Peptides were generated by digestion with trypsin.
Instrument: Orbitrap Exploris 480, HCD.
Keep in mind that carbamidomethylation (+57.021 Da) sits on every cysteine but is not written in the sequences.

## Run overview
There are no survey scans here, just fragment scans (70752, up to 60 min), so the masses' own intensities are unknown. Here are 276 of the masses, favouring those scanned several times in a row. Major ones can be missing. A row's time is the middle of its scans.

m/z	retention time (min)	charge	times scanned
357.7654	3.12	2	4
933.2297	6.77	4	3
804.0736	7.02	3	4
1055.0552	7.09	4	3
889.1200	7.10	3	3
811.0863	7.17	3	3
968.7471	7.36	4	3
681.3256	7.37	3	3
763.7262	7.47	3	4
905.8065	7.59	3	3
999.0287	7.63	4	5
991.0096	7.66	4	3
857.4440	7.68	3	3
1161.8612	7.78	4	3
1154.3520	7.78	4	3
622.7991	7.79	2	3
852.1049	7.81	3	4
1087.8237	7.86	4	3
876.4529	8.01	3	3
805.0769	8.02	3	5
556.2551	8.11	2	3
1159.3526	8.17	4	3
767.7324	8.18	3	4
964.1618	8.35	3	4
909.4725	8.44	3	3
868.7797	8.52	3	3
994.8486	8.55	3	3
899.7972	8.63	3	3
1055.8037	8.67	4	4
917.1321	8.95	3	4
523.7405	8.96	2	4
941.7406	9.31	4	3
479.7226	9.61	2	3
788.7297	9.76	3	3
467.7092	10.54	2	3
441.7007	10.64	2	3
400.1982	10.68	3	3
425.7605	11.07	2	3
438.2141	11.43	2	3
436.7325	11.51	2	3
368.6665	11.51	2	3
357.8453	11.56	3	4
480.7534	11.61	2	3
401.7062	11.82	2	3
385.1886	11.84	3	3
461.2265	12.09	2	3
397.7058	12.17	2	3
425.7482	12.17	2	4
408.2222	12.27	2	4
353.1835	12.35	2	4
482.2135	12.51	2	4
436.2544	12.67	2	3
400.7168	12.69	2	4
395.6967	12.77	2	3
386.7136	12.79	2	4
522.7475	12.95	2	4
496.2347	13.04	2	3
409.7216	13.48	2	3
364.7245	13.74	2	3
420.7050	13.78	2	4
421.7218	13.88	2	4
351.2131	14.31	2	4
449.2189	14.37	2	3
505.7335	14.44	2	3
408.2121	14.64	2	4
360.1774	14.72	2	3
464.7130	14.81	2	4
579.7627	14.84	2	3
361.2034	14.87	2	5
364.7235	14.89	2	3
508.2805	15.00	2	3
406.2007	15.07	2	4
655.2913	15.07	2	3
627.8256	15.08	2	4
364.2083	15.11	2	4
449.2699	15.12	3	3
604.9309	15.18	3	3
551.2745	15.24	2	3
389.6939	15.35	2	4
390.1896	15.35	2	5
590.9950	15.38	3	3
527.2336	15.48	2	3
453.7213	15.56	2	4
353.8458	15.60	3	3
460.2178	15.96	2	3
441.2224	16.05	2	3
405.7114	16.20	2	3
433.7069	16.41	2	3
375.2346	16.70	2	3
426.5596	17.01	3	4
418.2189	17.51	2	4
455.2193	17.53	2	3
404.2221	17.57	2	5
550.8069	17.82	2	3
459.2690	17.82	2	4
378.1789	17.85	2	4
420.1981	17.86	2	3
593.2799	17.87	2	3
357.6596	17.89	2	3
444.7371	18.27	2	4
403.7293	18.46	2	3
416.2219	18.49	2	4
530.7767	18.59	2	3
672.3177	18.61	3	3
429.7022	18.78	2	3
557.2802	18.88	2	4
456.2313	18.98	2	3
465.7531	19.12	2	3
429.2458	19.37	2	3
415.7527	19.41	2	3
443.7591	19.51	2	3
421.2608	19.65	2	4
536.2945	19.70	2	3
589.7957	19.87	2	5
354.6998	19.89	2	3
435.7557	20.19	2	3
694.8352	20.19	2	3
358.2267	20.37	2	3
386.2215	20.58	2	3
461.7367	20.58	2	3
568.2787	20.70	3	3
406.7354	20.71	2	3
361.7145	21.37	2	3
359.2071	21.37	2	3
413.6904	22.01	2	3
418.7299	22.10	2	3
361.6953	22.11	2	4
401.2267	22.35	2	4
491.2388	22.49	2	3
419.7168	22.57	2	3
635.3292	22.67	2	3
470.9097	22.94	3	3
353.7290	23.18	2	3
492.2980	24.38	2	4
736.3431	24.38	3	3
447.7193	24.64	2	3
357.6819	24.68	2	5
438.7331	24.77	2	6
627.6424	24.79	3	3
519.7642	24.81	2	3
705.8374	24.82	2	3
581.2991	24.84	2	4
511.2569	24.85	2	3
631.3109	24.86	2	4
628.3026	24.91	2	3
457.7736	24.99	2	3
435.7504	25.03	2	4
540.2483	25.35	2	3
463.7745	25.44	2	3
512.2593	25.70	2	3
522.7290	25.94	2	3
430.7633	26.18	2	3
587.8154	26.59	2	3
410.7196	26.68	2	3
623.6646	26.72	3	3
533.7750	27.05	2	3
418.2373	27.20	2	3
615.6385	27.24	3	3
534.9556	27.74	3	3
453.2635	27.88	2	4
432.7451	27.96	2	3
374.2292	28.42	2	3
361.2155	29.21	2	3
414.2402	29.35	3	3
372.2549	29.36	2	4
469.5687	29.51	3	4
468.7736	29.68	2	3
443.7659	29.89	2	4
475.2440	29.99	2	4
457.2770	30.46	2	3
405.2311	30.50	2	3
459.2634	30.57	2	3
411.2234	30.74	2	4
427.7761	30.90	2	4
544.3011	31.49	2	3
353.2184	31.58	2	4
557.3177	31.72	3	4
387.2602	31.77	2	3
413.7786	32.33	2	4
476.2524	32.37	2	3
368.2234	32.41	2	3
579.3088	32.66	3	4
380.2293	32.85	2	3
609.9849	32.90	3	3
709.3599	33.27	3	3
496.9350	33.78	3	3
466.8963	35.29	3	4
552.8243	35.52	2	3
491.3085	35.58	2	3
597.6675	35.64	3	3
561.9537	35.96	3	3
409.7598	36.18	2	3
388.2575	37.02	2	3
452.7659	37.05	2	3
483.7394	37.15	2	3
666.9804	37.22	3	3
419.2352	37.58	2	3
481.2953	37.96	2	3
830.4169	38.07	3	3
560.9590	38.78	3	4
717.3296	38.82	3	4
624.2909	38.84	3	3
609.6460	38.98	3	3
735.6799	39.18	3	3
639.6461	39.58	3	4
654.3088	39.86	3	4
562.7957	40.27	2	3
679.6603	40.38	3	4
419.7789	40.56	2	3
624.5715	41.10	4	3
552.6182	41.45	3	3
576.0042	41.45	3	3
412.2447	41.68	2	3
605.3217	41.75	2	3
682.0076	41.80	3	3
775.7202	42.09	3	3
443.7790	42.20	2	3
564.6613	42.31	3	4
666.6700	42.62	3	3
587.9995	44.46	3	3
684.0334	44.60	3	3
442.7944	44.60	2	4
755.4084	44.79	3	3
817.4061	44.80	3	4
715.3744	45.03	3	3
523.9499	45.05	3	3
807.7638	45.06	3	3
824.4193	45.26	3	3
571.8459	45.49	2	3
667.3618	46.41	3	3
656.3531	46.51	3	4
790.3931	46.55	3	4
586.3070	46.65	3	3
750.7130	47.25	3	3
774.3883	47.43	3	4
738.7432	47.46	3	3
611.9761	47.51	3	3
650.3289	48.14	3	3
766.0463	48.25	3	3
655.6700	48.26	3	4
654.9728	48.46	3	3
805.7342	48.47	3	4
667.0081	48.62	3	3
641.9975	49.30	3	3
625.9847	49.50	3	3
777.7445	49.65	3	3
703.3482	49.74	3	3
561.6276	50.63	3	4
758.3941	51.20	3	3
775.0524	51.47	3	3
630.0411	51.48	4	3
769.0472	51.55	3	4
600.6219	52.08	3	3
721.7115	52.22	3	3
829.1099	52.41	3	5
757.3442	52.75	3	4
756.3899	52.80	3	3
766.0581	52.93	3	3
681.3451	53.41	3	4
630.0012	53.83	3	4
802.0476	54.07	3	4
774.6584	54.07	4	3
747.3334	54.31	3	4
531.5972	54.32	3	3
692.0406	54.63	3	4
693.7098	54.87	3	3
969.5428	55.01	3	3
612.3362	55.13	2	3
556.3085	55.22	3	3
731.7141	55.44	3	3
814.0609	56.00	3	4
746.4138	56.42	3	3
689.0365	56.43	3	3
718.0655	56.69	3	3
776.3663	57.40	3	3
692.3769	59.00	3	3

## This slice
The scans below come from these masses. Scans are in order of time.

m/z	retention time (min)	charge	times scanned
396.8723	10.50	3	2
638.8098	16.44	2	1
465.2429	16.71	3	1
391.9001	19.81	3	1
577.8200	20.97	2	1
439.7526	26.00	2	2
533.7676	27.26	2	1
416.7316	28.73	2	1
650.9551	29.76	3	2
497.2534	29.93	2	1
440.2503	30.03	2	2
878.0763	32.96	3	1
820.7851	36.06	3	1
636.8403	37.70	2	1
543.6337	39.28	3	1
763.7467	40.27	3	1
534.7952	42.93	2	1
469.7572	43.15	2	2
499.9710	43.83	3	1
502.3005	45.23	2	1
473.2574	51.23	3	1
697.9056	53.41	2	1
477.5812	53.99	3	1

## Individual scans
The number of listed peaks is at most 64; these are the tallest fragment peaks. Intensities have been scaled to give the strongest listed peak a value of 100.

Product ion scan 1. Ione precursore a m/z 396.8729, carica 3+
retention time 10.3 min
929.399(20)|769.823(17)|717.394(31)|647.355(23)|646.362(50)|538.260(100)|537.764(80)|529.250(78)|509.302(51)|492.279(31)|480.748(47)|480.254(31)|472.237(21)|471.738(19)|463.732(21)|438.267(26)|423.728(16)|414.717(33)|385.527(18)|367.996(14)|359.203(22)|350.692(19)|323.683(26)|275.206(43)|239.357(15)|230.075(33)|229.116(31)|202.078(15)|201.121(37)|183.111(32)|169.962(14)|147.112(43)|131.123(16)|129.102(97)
Call: LDNQ(deam)AHAYKK (low, 55%) / LDN(deam)QAHAYKK (low, 40%)
Positional isomers that this scan does not fully resolve.
Ion assignments, taking the likeliest candidate: y1-18 (129.102), y1 (147.112), a2 (201.121), b2 (229.116), int DN (230.075), y2 (275.206), y5^2 (323.683), y6-17^2 (350.692), y6^2 (359.203), y7^2 (423.728), y3 (438.267), y8-17^2 (472.237), y8^2 (480.748), y4-17 (492.279), y4 (509.302), y9-18^2 (529.250), y9^2 (538.260), y5 (646.362), y6 (717.394)

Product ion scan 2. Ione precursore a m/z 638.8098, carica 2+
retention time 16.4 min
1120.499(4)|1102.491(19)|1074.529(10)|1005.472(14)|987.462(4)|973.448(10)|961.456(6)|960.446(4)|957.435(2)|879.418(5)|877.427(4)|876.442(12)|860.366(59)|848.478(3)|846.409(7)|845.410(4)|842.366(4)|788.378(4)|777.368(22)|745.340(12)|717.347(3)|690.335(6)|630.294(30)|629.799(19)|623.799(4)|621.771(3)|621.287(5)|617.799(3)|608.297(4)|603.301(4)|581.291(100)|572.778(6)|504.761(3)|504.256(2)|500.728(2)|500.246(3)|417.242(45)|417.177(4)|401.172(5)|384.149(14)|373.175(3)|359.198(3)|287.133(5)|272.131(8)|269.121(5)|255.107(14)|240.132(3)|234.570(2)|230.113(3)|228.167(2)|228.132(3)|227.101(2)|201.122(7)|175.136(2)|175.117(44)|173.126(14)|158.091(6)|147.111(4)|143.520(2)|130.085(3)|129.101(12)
Call: DREVSSADLER (high, 99%)
Ion assignments: y1-17 (158.091), y1 (175.117), b2-17 (255.107), b2 (272.131), y2-17 (287.133), b7^2 (373.175), b3-17 (384.149), b3 (401.172), y3 (417.242), b4 (500.246), y10-17^2 (572.778), y10^2 (581.291), y5 (603.301), precursor-18^2 (629.799), precursor-17^2 (630.294), y6 (690.335), a7 (717.347), b7 (745.340), y7 (777.368), b8 (860.366), y8 (876.442), b9 (973.448), y9-18 (987.462), y9 (1005.472), b10 (1102.491)

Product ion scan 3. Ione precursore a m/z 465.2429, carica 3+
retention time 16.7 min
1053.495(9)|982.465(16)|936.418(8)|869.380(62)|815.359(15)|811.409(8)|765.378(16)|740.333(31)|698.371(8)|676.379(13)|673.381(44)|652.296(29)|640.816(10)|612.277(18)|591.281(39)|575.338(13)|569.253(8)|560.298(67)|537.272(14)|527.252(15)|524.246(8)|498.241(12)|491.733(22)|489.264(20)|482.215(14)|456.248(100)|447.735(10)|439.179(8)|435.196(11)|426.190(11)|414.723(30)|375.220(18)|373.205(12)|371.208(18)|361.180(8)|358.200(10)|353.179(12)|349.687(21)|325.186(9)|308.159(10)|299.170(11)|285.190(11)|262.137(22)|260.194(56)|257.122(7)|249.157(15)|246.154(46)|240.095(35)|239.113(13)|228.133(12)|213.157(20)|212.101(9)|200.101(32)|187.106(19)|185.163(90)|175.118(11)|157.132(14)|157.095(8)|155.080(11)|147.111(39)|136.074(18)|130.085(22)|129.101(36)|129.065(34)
Call: IVGAAIEQNHDAR (high, 99%)
Ion assignments: y1 (175.118), a2 (185.163), int GAA (200.101), b2 (213.157), int VGA (228.133), y2 (246.154), int VGAA (299.170), y3 (361.180), y7-18^2 (426.190), y7^2 (435.196), y8^2 (491.733), y4 (498.241), y9^2 (527.252), y11^2 (591.281), y5 (612.277), y12^2 (640.816), y6 (740.333), y7 (869.380), y8 (982.465), y9 (1053.495)

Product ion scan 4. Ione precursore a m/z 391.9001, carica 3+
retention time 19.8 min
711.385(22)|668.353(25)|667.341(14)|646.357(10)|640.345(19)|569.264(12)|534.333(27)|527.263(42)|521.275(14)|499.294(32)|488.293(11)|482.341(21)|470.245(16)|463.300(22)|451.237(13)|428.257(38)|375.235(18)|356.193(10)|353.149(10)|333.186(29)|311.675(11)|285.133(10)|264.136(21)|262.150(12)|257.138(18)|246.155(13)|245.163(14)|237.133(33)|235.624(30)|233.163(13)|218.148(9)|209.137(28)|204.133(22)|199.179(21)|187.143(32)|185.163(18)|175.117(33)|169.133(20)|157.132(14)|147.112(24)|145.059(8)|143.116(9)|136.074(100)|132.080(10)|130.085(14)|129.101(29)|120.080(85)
Call: HVILALGHSAR (high, 99%)
Ion assignments: y1 (175.117), a2 (209.137), y4^2 (235.624), b2 (237.133), y2 (246.155), y5^2 (264.136), y6-18^2 (311.675), y3 (333.186), y7^2 (356.193), b4 (463.300), y4 (470.245), y5 (527.263), b5 (534.333), y6 (640.345), y7 (711.385)

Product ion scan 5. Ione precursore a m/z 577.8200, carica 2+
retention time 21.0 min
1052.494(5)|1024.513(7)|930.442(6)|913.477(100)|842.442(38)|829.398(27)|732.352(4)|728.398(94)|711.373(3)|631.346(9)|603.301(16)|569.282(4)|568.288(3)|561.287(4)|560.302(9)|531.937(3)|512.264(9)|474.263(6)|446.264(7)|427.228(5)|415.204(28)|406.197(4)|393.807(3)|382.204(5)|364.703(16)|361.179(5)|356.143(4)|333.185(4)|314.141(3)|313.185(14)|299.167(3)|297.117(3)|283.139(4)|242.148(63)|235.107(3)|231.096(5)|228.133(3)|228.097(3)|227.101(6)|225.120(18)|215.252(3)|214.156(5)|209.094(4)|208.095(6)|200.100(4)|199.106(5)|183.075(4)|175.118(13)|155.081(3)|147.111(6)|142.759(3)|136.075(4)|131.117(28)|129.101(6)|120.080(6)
Call: LQANPANIASR (high, 99%)
Ion assignments: y1 (175.118), int QA (200.100), a2 (214.156), b2-17 (225.120), int NI (228.133), b2 (242.148), int ANP (283.139), int ANI (299.167), b3 (313.185), int QAN (314.141), y3 (333.185), y7^2 (364.703), b4 (427.228), y4 (446.264), y10-18^2 (512.264), y6 (631.346), y7-17 (711.373), y7 (728.398), y8 (842.442), y9 (913.477), y10-17 (1024.513)
Likely interfering peptide: EPTPEELGER [z=2] - b2 (227.101), y3 (361.179), y4 (474.263), y5 (603.301), y7 (829.398), y8 (930.442)

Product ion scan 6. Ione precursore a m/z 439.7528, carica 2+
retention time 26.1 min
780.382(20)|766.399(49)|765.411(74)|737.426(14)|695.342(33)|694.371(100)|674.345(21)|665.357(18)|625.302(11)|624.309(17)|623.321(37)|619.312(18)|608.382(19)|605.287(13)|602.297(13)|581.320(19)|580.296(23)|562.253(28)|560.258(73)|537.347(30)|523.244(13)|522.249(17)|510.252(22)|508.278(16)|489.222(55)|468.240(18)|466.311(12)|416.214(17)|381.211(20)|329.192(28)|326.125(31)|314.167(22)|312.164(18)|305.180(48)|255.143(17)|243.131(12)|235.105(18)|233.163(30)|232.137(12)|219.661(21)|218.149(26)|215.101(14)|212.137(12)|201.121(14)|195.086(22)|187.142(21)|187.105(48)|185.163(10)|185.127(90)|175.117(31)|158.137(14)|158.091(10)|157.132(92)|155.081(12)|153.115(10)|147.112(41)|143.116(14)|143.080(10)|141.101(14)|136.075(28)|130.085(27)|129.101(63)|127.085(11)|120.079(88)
Call: LAALEYAK (fairly high, 90%)
Ion assignments: y1-18 (129.101), y1-17 (130.085), Y immonium (136.075), y1 (147.112), a2 (157.132), a2 M+1 (158.137), b2 (185.127), y2-17 (201.121), y2 (218.149), int ALE (314.167), y3 (381.211), y4 (510.252), y6 (694.371), y7 (765.411)

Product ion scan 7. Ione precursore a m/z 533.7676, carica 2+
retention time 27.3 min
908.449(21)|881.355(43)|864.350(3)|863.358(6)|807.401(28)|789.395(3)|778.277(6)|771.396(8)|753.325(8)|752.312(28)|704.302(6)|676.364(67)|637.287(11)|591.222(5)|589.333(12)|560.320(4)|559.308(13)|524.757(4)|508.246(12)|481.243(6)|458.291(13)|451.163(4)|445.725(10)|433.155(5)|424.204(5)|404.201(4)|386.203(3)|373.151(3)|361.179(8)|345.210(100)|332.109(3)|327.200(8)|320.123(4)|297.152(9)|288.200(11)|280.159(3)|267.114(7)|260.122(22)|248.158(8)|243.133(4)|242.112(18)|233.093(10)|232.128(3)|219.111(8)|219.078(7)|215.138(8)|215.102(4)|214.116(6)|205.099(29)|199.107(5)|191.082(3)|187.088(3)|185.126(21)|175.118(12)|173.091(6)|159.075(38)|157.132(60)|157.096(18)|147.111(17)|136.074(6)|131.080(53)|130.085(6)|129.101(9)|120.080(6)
Call: SATMSMIPTK (high, 99%)
Ion assignments: y1-18 (129.101), y1-17 (130.085), a2 (131.080), y1 (147.111), b2 (159.075), int AT (173.091), int MS-28 (191.082), int PT (199.107), int TM-28 (205.099), int MS (219.078), a3 (232.128), int TM (233.093), b3-18 (242.112), y2 (248.158), b3 (260.122), int TMS (320.123), y3-18 (327.200), y3 (345.210), b4-18 (373.151), y7^2 (404.201), y8-18^2 (445.725), int TMSM (451.163), y4 (458.291), y9-18^2 (481.243), precursor-18^2 (524.757), y5 (589.333), b6-18 (591.222), y6 (676.364), b7-18 (704.302), y7-18 (789.395), y7 (807.401), y8 (908.449)

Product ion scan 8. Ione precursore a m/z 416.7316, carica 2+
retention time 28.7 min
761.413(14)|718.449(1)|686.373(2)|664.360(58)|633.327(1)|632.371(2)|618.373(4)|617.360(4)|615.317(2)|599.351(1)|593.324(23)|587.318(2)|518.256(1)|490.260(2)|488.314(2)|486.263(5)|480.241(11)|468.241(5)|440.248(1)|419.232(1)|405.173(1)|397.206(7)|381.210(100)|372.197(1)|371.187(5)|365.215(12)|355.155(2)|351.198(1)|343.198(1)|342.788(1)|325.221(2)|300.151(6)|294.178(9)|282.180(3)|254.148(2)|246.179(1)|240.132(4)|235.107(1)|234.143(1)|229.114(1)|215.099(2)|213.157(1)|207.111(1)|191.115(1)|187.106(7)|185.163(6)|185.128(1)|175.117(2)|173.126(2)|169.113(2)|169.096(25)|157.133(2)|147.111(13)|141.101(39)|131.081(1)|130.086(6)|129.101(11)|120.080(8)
Call: APALDAFK (high, 99%)
Ion assignments: F immonium (120.080), y1-18 (129.101), y1-17 (130.086), a2 (141.101), y1 (147.111), int AL-28 (157.133), b2 (169.096), int AL (185.128), int LD (229.114), b3 (240.132), int PAL (282.180), y2 (294.178), int ALD (300.151), y3 (365.215), int ALDA (371.187), y7^2 (381.210), int PALD (397.206), a5 (440.248), b5 (468.241), y4 (480.241), y5 (593.324), y6 (664.360), y7 (761.413)

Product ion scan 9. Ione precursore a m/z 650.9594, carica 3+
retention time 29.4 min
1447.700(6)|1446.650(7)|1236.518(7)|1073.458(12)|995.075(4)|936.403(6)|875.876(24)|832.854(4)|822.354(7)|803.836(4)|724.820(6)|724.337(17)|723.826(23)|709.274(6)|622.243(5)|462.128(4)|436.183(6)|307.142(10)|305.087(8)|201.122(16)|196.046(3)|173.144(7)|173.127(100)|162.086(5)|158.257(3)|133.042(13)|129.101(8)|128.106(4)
Call: SISGCPLYHNLSADECK (high, 99%)
Ion assignments: y1-18 (129.101), C(cam) immonium (133.042), a2 (173.127), b2 (201.122), int SGC (305.087), y2 (307.142), y3 (436.183), y5 (622.243), y6 (709.274), y12^2 (723.826), y13^2 (803.836), y7 (822.354), y15^2 (875.876), y8 (936.403), y9 (1073.458), y10 (1236.518), y12 (1446.650)

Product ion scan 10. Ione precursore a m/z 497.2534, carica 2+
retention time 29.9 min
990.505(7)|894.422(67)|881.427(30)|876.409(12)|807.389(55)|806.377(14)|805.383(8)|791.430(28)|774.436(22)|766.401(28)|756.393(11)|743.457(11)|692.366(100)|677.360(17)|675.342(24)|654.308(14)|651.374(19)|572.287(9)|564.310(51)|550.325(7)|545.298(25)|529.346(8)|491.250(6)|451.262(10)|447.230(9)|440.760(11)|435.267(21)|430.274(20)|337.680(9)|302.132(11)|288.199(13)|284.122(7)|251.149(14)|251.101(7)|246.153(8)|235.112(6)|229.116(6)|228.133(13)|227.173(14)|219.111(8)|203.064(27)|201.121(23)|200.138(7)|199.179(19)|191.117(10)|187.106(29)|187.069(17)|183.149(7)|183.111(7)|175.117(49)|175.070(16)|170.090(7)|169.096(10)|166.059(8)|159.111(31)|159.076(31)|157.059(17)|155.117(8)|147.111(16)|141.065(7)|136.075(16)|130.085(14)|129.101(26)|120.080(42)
Call: SDVQEFIR (high, 99%)
Ion assignments: F immonium (120.080), a2 (175.070), y1 (175.117), b2 (203.064), b3-18 (284.122), y2 (288.199), b3 (302.132), y5-18^2 (337.680), y3 (435.267), y4 (564.310), y5-17 (675.342), y5 (692.366), y6 (791.430)

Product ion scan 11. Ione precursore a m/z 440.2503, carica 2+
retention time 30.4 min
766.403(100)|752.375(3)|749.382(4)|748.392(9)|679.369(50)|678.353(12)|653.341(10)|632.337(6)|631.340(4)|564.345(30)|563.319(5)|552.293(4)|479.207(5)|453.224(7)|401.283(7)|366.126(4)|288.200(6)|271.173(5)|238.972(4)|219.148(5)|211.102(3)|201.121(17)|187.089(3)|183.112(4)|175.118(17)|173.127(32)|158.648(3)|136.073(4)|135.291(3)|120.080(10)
Call: ISDYLIR (fairly high, 95%)
Ion assignments: Y immonium (136.073), a2 (173.127), y1 (175.118), b2-18 (183.112), b2 (201.121), y2-17 (271.173), y2 (288.200), int SDY (366.126), y3 (401.283), b4 (479.207), y4 (564.345), y5 (679.369), y6-18 (748.392), y6-17 (749.382), y6 (766.403)

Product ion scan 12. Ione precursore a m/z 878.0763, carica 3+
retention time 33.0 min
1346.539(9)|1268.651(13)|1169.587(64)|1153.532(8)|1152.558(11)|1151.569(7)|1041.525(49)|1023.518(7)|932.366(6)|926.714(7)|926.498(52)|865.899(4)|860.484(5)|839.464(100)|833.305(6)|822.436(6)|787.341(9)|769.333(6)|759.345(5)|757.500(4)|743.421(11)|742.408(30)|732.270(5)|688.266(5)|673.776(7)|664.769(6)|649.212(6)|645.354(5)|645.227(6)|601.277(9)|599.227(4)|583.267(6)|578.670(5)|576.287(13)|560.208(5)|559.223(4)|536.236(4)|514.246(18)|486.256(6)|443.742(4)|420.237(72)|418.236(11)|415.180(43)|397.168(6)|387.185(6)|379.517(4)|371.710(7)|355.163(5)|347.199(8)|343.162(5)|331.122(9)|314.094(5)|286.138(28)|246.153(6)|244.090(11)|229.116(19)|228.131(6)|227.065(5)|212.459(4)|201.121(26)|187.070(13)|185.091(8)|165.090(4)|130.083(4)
Call: DLGEVSGESCQTTVQDSPPNLATAR (high, 99%)
Ion assignments: int SP (185.091), int GE (187.070), a2 (201.121), int VQ (228.131), b2 (229.116), int QD (244.090), y2 (246.153), b3 (286.138), int QDS (331.122), y3 (347.199), y7^2 (371.710), a4 (387.185), b4-18 (397.168), b4 (415.180), y4 (418.236), y8^2 (420.237), b5 (514.246), y11-18^2 (576.287), b6-18 (583.267), b6 (601.277), y6 (645.354), y7 (742.408), a8 (759.345), b8-18 (769.333), b8 (787.341), y8-17 (822.436), y8 (839.464), y9 (926.498), y10-18 (1023.518), y10 (1041.525), y11-18 (1151.569), y11-17 (1152.558), y11 (1169.587), y12 (1268.651), b13-18 (1346.539)

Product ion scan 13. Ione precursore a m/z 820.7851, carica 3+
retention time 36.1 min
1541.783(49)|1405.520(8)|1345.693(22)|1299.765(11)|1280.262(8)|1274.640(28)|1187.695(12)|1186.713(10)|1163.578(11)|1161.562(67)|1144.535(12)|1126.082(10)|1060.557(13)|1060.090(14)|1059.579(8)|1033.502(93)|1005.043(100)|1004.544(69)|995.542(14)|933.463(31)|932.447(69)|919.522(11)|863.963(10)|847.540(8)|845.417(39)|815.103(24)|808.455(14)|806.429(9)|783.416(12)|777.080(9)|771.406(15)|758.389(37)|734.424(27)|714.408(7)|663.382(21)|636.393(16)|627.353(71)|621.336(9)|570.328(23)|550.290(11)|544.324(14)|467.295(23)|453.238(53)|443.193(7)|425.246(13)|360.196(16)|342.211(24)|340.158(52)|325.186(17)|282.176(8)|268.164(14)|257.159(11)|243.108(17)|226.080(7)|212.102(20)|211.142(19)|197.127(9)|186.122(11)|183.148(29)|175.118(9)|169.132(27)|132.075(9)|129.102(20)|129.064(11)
Call: LPNQPLAGKPVAIQTSSMGPIGGAR (high, 99%)
Ion assignments: int AG (129.064), int PV-28 (169.132), y1 (175.118), a2 (183.148), int GK (186.122), int PV (197.127), b2 (211.142), int PN (212.102), int NQ (243.108), int AGK (257.159), int PVA (268.164), int PLA (282.176), b3 (325.186), int PNQ (340.158), y4 (360.196), a4 (425.246), b4 (453.238), int PLAGK (467.295), b5 (550.290), y6 (570.328), y7 (627.353), b6 (663.382), b14^2 (714.408), b7 (734.424), y8 (758.389), y16^2 (771.406), b16^2 (808.455), precursor-17^3 (815.103), y9 (845.417), y18^2 (863.963), b9 (919.522), y10 (932.447), y21-18^2 (995.542), y21^2 (1004.544), y21^2 M+1 (1005.043), y11 (1033.502), y22-18^2 (1059.579), y22-17^2 (1060.090), y12-17 (1144.535), y12 (1161.562), b12 (1186.713), y13 (1274.640), b13 (1299.765), y14 (1345.693), y16 (1541.783)

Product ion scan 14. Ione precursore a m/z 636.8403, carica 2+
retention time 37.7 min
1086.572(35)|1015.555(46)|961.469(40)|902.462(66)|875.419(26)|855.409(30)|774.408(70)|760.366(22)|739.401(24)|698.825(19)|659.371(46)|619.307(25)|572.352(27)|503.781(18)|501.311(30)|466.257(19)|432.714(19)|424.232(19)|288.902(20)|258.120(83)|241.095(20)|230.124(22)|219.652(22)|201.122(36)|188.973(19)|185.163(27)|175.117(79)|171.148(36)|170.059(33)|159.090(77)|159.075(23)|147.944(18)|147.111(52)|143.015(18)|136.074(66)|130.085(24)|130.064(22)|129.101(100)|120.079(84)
Call: WAIQDSAGGVLR (high, 99%)
Ion assignments: W immonium (159.090), y1 (175.117), a2 (230.124), b2 (258.120), y5 (501.311), y6 (572.352), y7 (659.371), y8 (774.408), y9 (902.462), y10 (1015.555), y11 (1086.572)

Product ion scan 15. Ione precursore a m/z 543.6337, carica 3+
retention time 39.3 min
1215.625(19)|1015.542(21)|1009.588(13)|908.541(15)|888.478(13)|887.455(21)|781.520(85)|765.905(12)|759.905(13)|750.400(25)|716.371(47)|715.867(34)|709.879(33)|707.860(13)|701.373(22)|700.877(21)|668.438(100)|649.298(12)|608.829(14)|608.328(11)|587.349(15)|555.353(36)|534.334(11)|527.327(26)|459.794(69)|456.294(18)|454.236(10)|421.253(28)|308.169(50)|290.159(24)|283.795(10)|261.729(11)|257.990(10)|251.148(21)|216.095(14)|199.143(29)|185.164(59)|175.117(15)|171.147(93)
Call: VVSQSLQHYLELGR (low, 60%)
Ion assignments: a2 (171.147), y1 (175.117), b2 (199.143), y5 (587.349), y10^2 (608.328), y10^2 M+1 (608.829), y12^2 (715.867), y12^2 M+1 (716.371), y6 (750.400), y7 (887.455), y8 (1015.542), y10 (1215.625)

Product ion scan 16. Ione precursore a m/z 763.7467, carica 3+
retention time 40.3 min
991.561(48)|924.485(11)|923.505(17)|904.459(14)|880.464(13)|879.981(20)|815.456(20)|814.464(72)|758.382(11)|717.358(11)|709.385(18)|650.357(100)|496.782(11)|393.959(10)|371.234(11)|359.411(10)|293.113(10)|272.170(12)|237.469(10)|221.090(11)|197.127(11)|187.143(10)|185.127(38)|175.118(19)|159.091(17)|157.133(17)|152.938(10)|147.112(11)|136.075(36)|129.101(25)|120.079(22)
Call: LAVCSMPIGQQLPSHSVIVPR (fairly high, 90%)
Ion assignments: a2 (157.133), y1 (175.118), b2 (185.127), y2 (272.170), y3 (371.234), y15^2 (814.464), y16^2 (879.981), y17^2 (923.505), y9 (991.561)

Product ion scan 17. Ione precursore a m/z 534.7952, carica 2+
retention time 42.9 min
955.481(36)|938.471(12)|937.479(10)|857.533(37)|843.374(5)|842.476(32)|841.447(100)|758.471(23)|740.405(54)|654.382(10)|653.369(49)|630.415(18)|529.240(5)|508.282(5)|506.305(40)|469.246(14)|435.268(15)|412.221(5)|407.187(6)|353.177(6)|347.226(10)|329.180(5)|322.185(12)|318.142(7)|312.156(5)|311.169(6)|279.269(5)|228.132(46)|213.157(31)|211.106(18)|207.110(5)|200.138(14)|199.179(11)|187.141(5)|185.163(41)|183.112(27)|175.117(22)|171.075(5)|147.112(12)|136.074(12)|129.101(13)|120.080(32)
Call: LNTSFALFR (high, 99%)
Ion assignments: F immonium (120.080), y1 (175.117), a2 (200.138), b2-17 (211.106), b2 (228.132), b3-18 (311.169), b3-17 (312.156), y2 (322.185), b3 (329.180), int TSFA (407.187), y7-18^2 (412.221), y3 (435.268), y8-18^2 (469.246), y4 (506.305), y5 (653.369), y6 (740.405), y7 (841.447), y8-18 (937.479), y8-17 (938.471), y8 (955.481)

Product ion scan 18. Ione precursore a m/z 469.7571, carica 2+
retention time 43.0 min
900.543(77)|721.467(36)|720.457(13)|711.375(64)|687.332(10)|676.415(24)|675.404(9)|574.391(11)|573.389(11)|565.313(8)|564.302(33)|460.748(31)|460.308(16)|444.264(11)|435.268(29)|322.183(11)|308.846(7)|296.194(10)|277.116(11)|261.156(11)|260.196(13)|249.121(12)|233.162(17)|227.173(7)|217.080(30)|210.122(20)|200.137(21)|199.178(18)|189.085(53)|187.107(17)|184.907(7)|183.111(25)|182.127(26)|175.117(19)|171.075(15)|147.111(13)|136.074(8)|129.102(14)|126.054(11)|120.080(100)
Call: no peptide assigned

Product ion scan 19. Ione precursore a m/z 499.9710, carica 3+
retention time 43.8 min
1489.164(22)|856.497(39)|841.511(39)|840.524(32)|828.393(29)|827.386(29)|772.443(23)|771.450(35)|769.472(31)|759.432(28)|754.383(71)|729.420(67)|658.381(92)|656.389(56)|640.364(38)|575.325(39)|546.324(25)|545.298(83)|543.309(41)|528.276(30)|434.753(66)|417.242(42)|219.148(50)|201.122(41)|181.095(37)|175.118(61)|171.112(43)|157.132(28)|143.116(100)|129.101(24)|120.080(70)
Call: KATEILLALQIER (high, 99%)
Ion assignments: y1 (175.118), y3 (417.242), y4-17 (528.276), b5 (543.309), y4 (545.298), y5-18 (640.364), b6 (656.389), y5 (658.381), y6 (729.420), b7 (769.472), b8 (840.524)

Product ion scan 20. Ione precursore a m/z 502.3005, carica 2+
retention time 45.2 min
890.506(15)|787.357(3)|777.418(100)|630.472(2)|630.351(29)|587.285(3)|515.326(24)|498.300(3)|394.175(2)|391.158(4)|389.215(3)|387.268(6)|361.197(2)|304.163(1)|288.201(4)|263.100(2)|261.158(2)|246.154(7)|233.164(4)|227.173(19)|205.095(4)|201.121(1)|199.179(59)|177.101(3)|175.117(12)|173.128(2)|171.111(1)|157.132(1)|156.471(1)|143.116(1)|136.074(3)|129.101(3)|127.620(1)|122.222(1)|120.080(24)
Call: LLFDQVLR (high, 99%)
Ion assignments: F immonium (120.080), y1 (175.117), a2 (199.179), b2 (227.173), int LF-28 (233.164), int LF (261.158), int FD (263.100), y2 (288.201), y3 (387.268), y6^2 (389.215), int FDQ (391.158), y4-17 (498.300), y4 (515.326), y5 (630.351), y6 (777.418), y7 (890.506)

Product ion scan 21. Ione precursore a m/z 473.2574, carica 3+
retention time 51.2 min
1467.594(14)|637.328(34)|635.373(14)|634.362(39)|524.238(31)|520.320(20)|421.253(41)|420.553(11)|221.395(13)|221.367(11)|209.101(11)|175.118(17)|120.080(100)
Call: HASLDLFNVVFR (high, 99%)
Ion assignments: F immonium (120.080), y1 (175.118), b2 (209.101), y3 (421.253), y4 (520.320), b5 (524.238), y5 (634.362), b6 (637.328)

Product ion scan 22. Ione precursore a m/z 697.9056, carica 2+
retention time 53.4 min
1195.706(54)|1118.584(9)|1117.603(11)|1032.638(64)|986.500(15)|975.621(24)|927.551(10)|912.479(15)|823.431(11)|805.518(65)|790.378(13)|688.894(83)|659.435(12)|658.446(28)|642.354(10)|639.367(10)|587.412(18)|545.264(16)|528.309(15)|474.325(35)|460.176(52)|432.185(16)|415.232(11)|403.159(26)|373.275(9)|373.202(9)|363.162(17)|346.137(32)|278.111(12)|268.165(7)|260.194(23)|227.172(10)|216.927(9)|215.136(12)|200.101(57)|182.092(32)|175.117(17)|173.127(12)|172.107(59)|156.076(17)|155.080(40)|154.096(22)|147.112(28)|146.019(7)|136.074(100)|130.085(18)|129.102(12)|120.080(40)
Call: QAYGGIFAITLIK (high, 99%)
Ion assignments: F immonium (120.080), y1-18 (129.102), y1-17 (130.085), Y immonium (136.074), y1 (147.112), a2 (172.107), b2-18 (182.092), b2 (200.101), int IT (215.136), int LI (227.172), y2 (260.194), int YGG (278.111), b3-17 (346.137), b3 (363.162), y3 (373.275), b4-17 (403.159), b5-17 (460.176), y4 (474.325), y5 (587.412), y6 (658.446), precursor-18^2 (688.894), b8-18 (790.378), y7 (805.518), y9 (975.621), y10 (1032.638), b11-18 (1117.603), b11-17 (1118.584), y11 (1195.706)

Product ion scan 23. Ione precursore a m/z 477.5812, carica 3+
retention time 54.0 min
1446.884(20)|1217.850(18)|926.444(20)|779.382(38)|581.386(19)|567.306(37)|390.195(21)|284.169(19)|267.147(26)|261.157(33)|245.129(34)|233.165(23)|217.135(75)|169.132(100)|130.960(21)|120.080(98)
Call: LMLFFPDPWHK (high, 99%)
Ion assignments: F immonium (120.080), a2 (217.135), int LF-28 (233.165), b2 (245.129), int LF (261.157), y2-17 (267.147), y2 (284.169), y6^2 (390.195), y4 (567.306), y6 (779.382), y7 (926.444)

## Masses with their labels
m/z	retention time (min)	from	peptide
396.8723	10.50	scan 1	LDNQ(deam)AHAYKK (site uncertain)
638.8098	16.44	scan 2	DREVSSADLER
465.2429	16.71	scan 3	IVGAAIEQNHDAR
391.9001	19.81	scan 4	HVILALGHSAR
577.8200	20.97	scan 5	LQANPANIASR
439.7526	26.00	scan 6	LAALEYAK
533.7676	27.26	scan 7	SATMSMIPTK
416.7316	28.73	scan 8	APALDAFK
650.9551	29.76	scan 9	SISGCPLYHNLSADECK
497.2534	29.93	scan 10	SDVQEFIR
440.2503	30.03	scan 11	ISDYLIR
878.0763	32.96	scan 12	DLGEVSGESCQTTVQDSPPNLATAR
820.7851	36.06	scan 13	LPNQPLAGKPVAIQTSSMGPIGGAR
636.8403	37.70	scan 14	WAIQDSAGGVLR
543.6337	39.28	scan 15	VVSQSLQHYLELGR (uncertain)
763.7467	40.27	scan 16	LAVCSMPIGQQLPSHSVIVPR
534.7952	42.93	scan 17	LNTSFALFR
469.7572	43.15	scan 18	unknown
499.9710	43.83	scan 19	KATEILLALQIER
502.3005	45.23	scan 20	LLFDQVLR
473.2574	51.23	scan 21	HASLDLFNVVFR
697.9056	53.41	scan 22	QAYGGIFAITLIK
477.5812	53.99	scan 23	LMLFFPDPWHK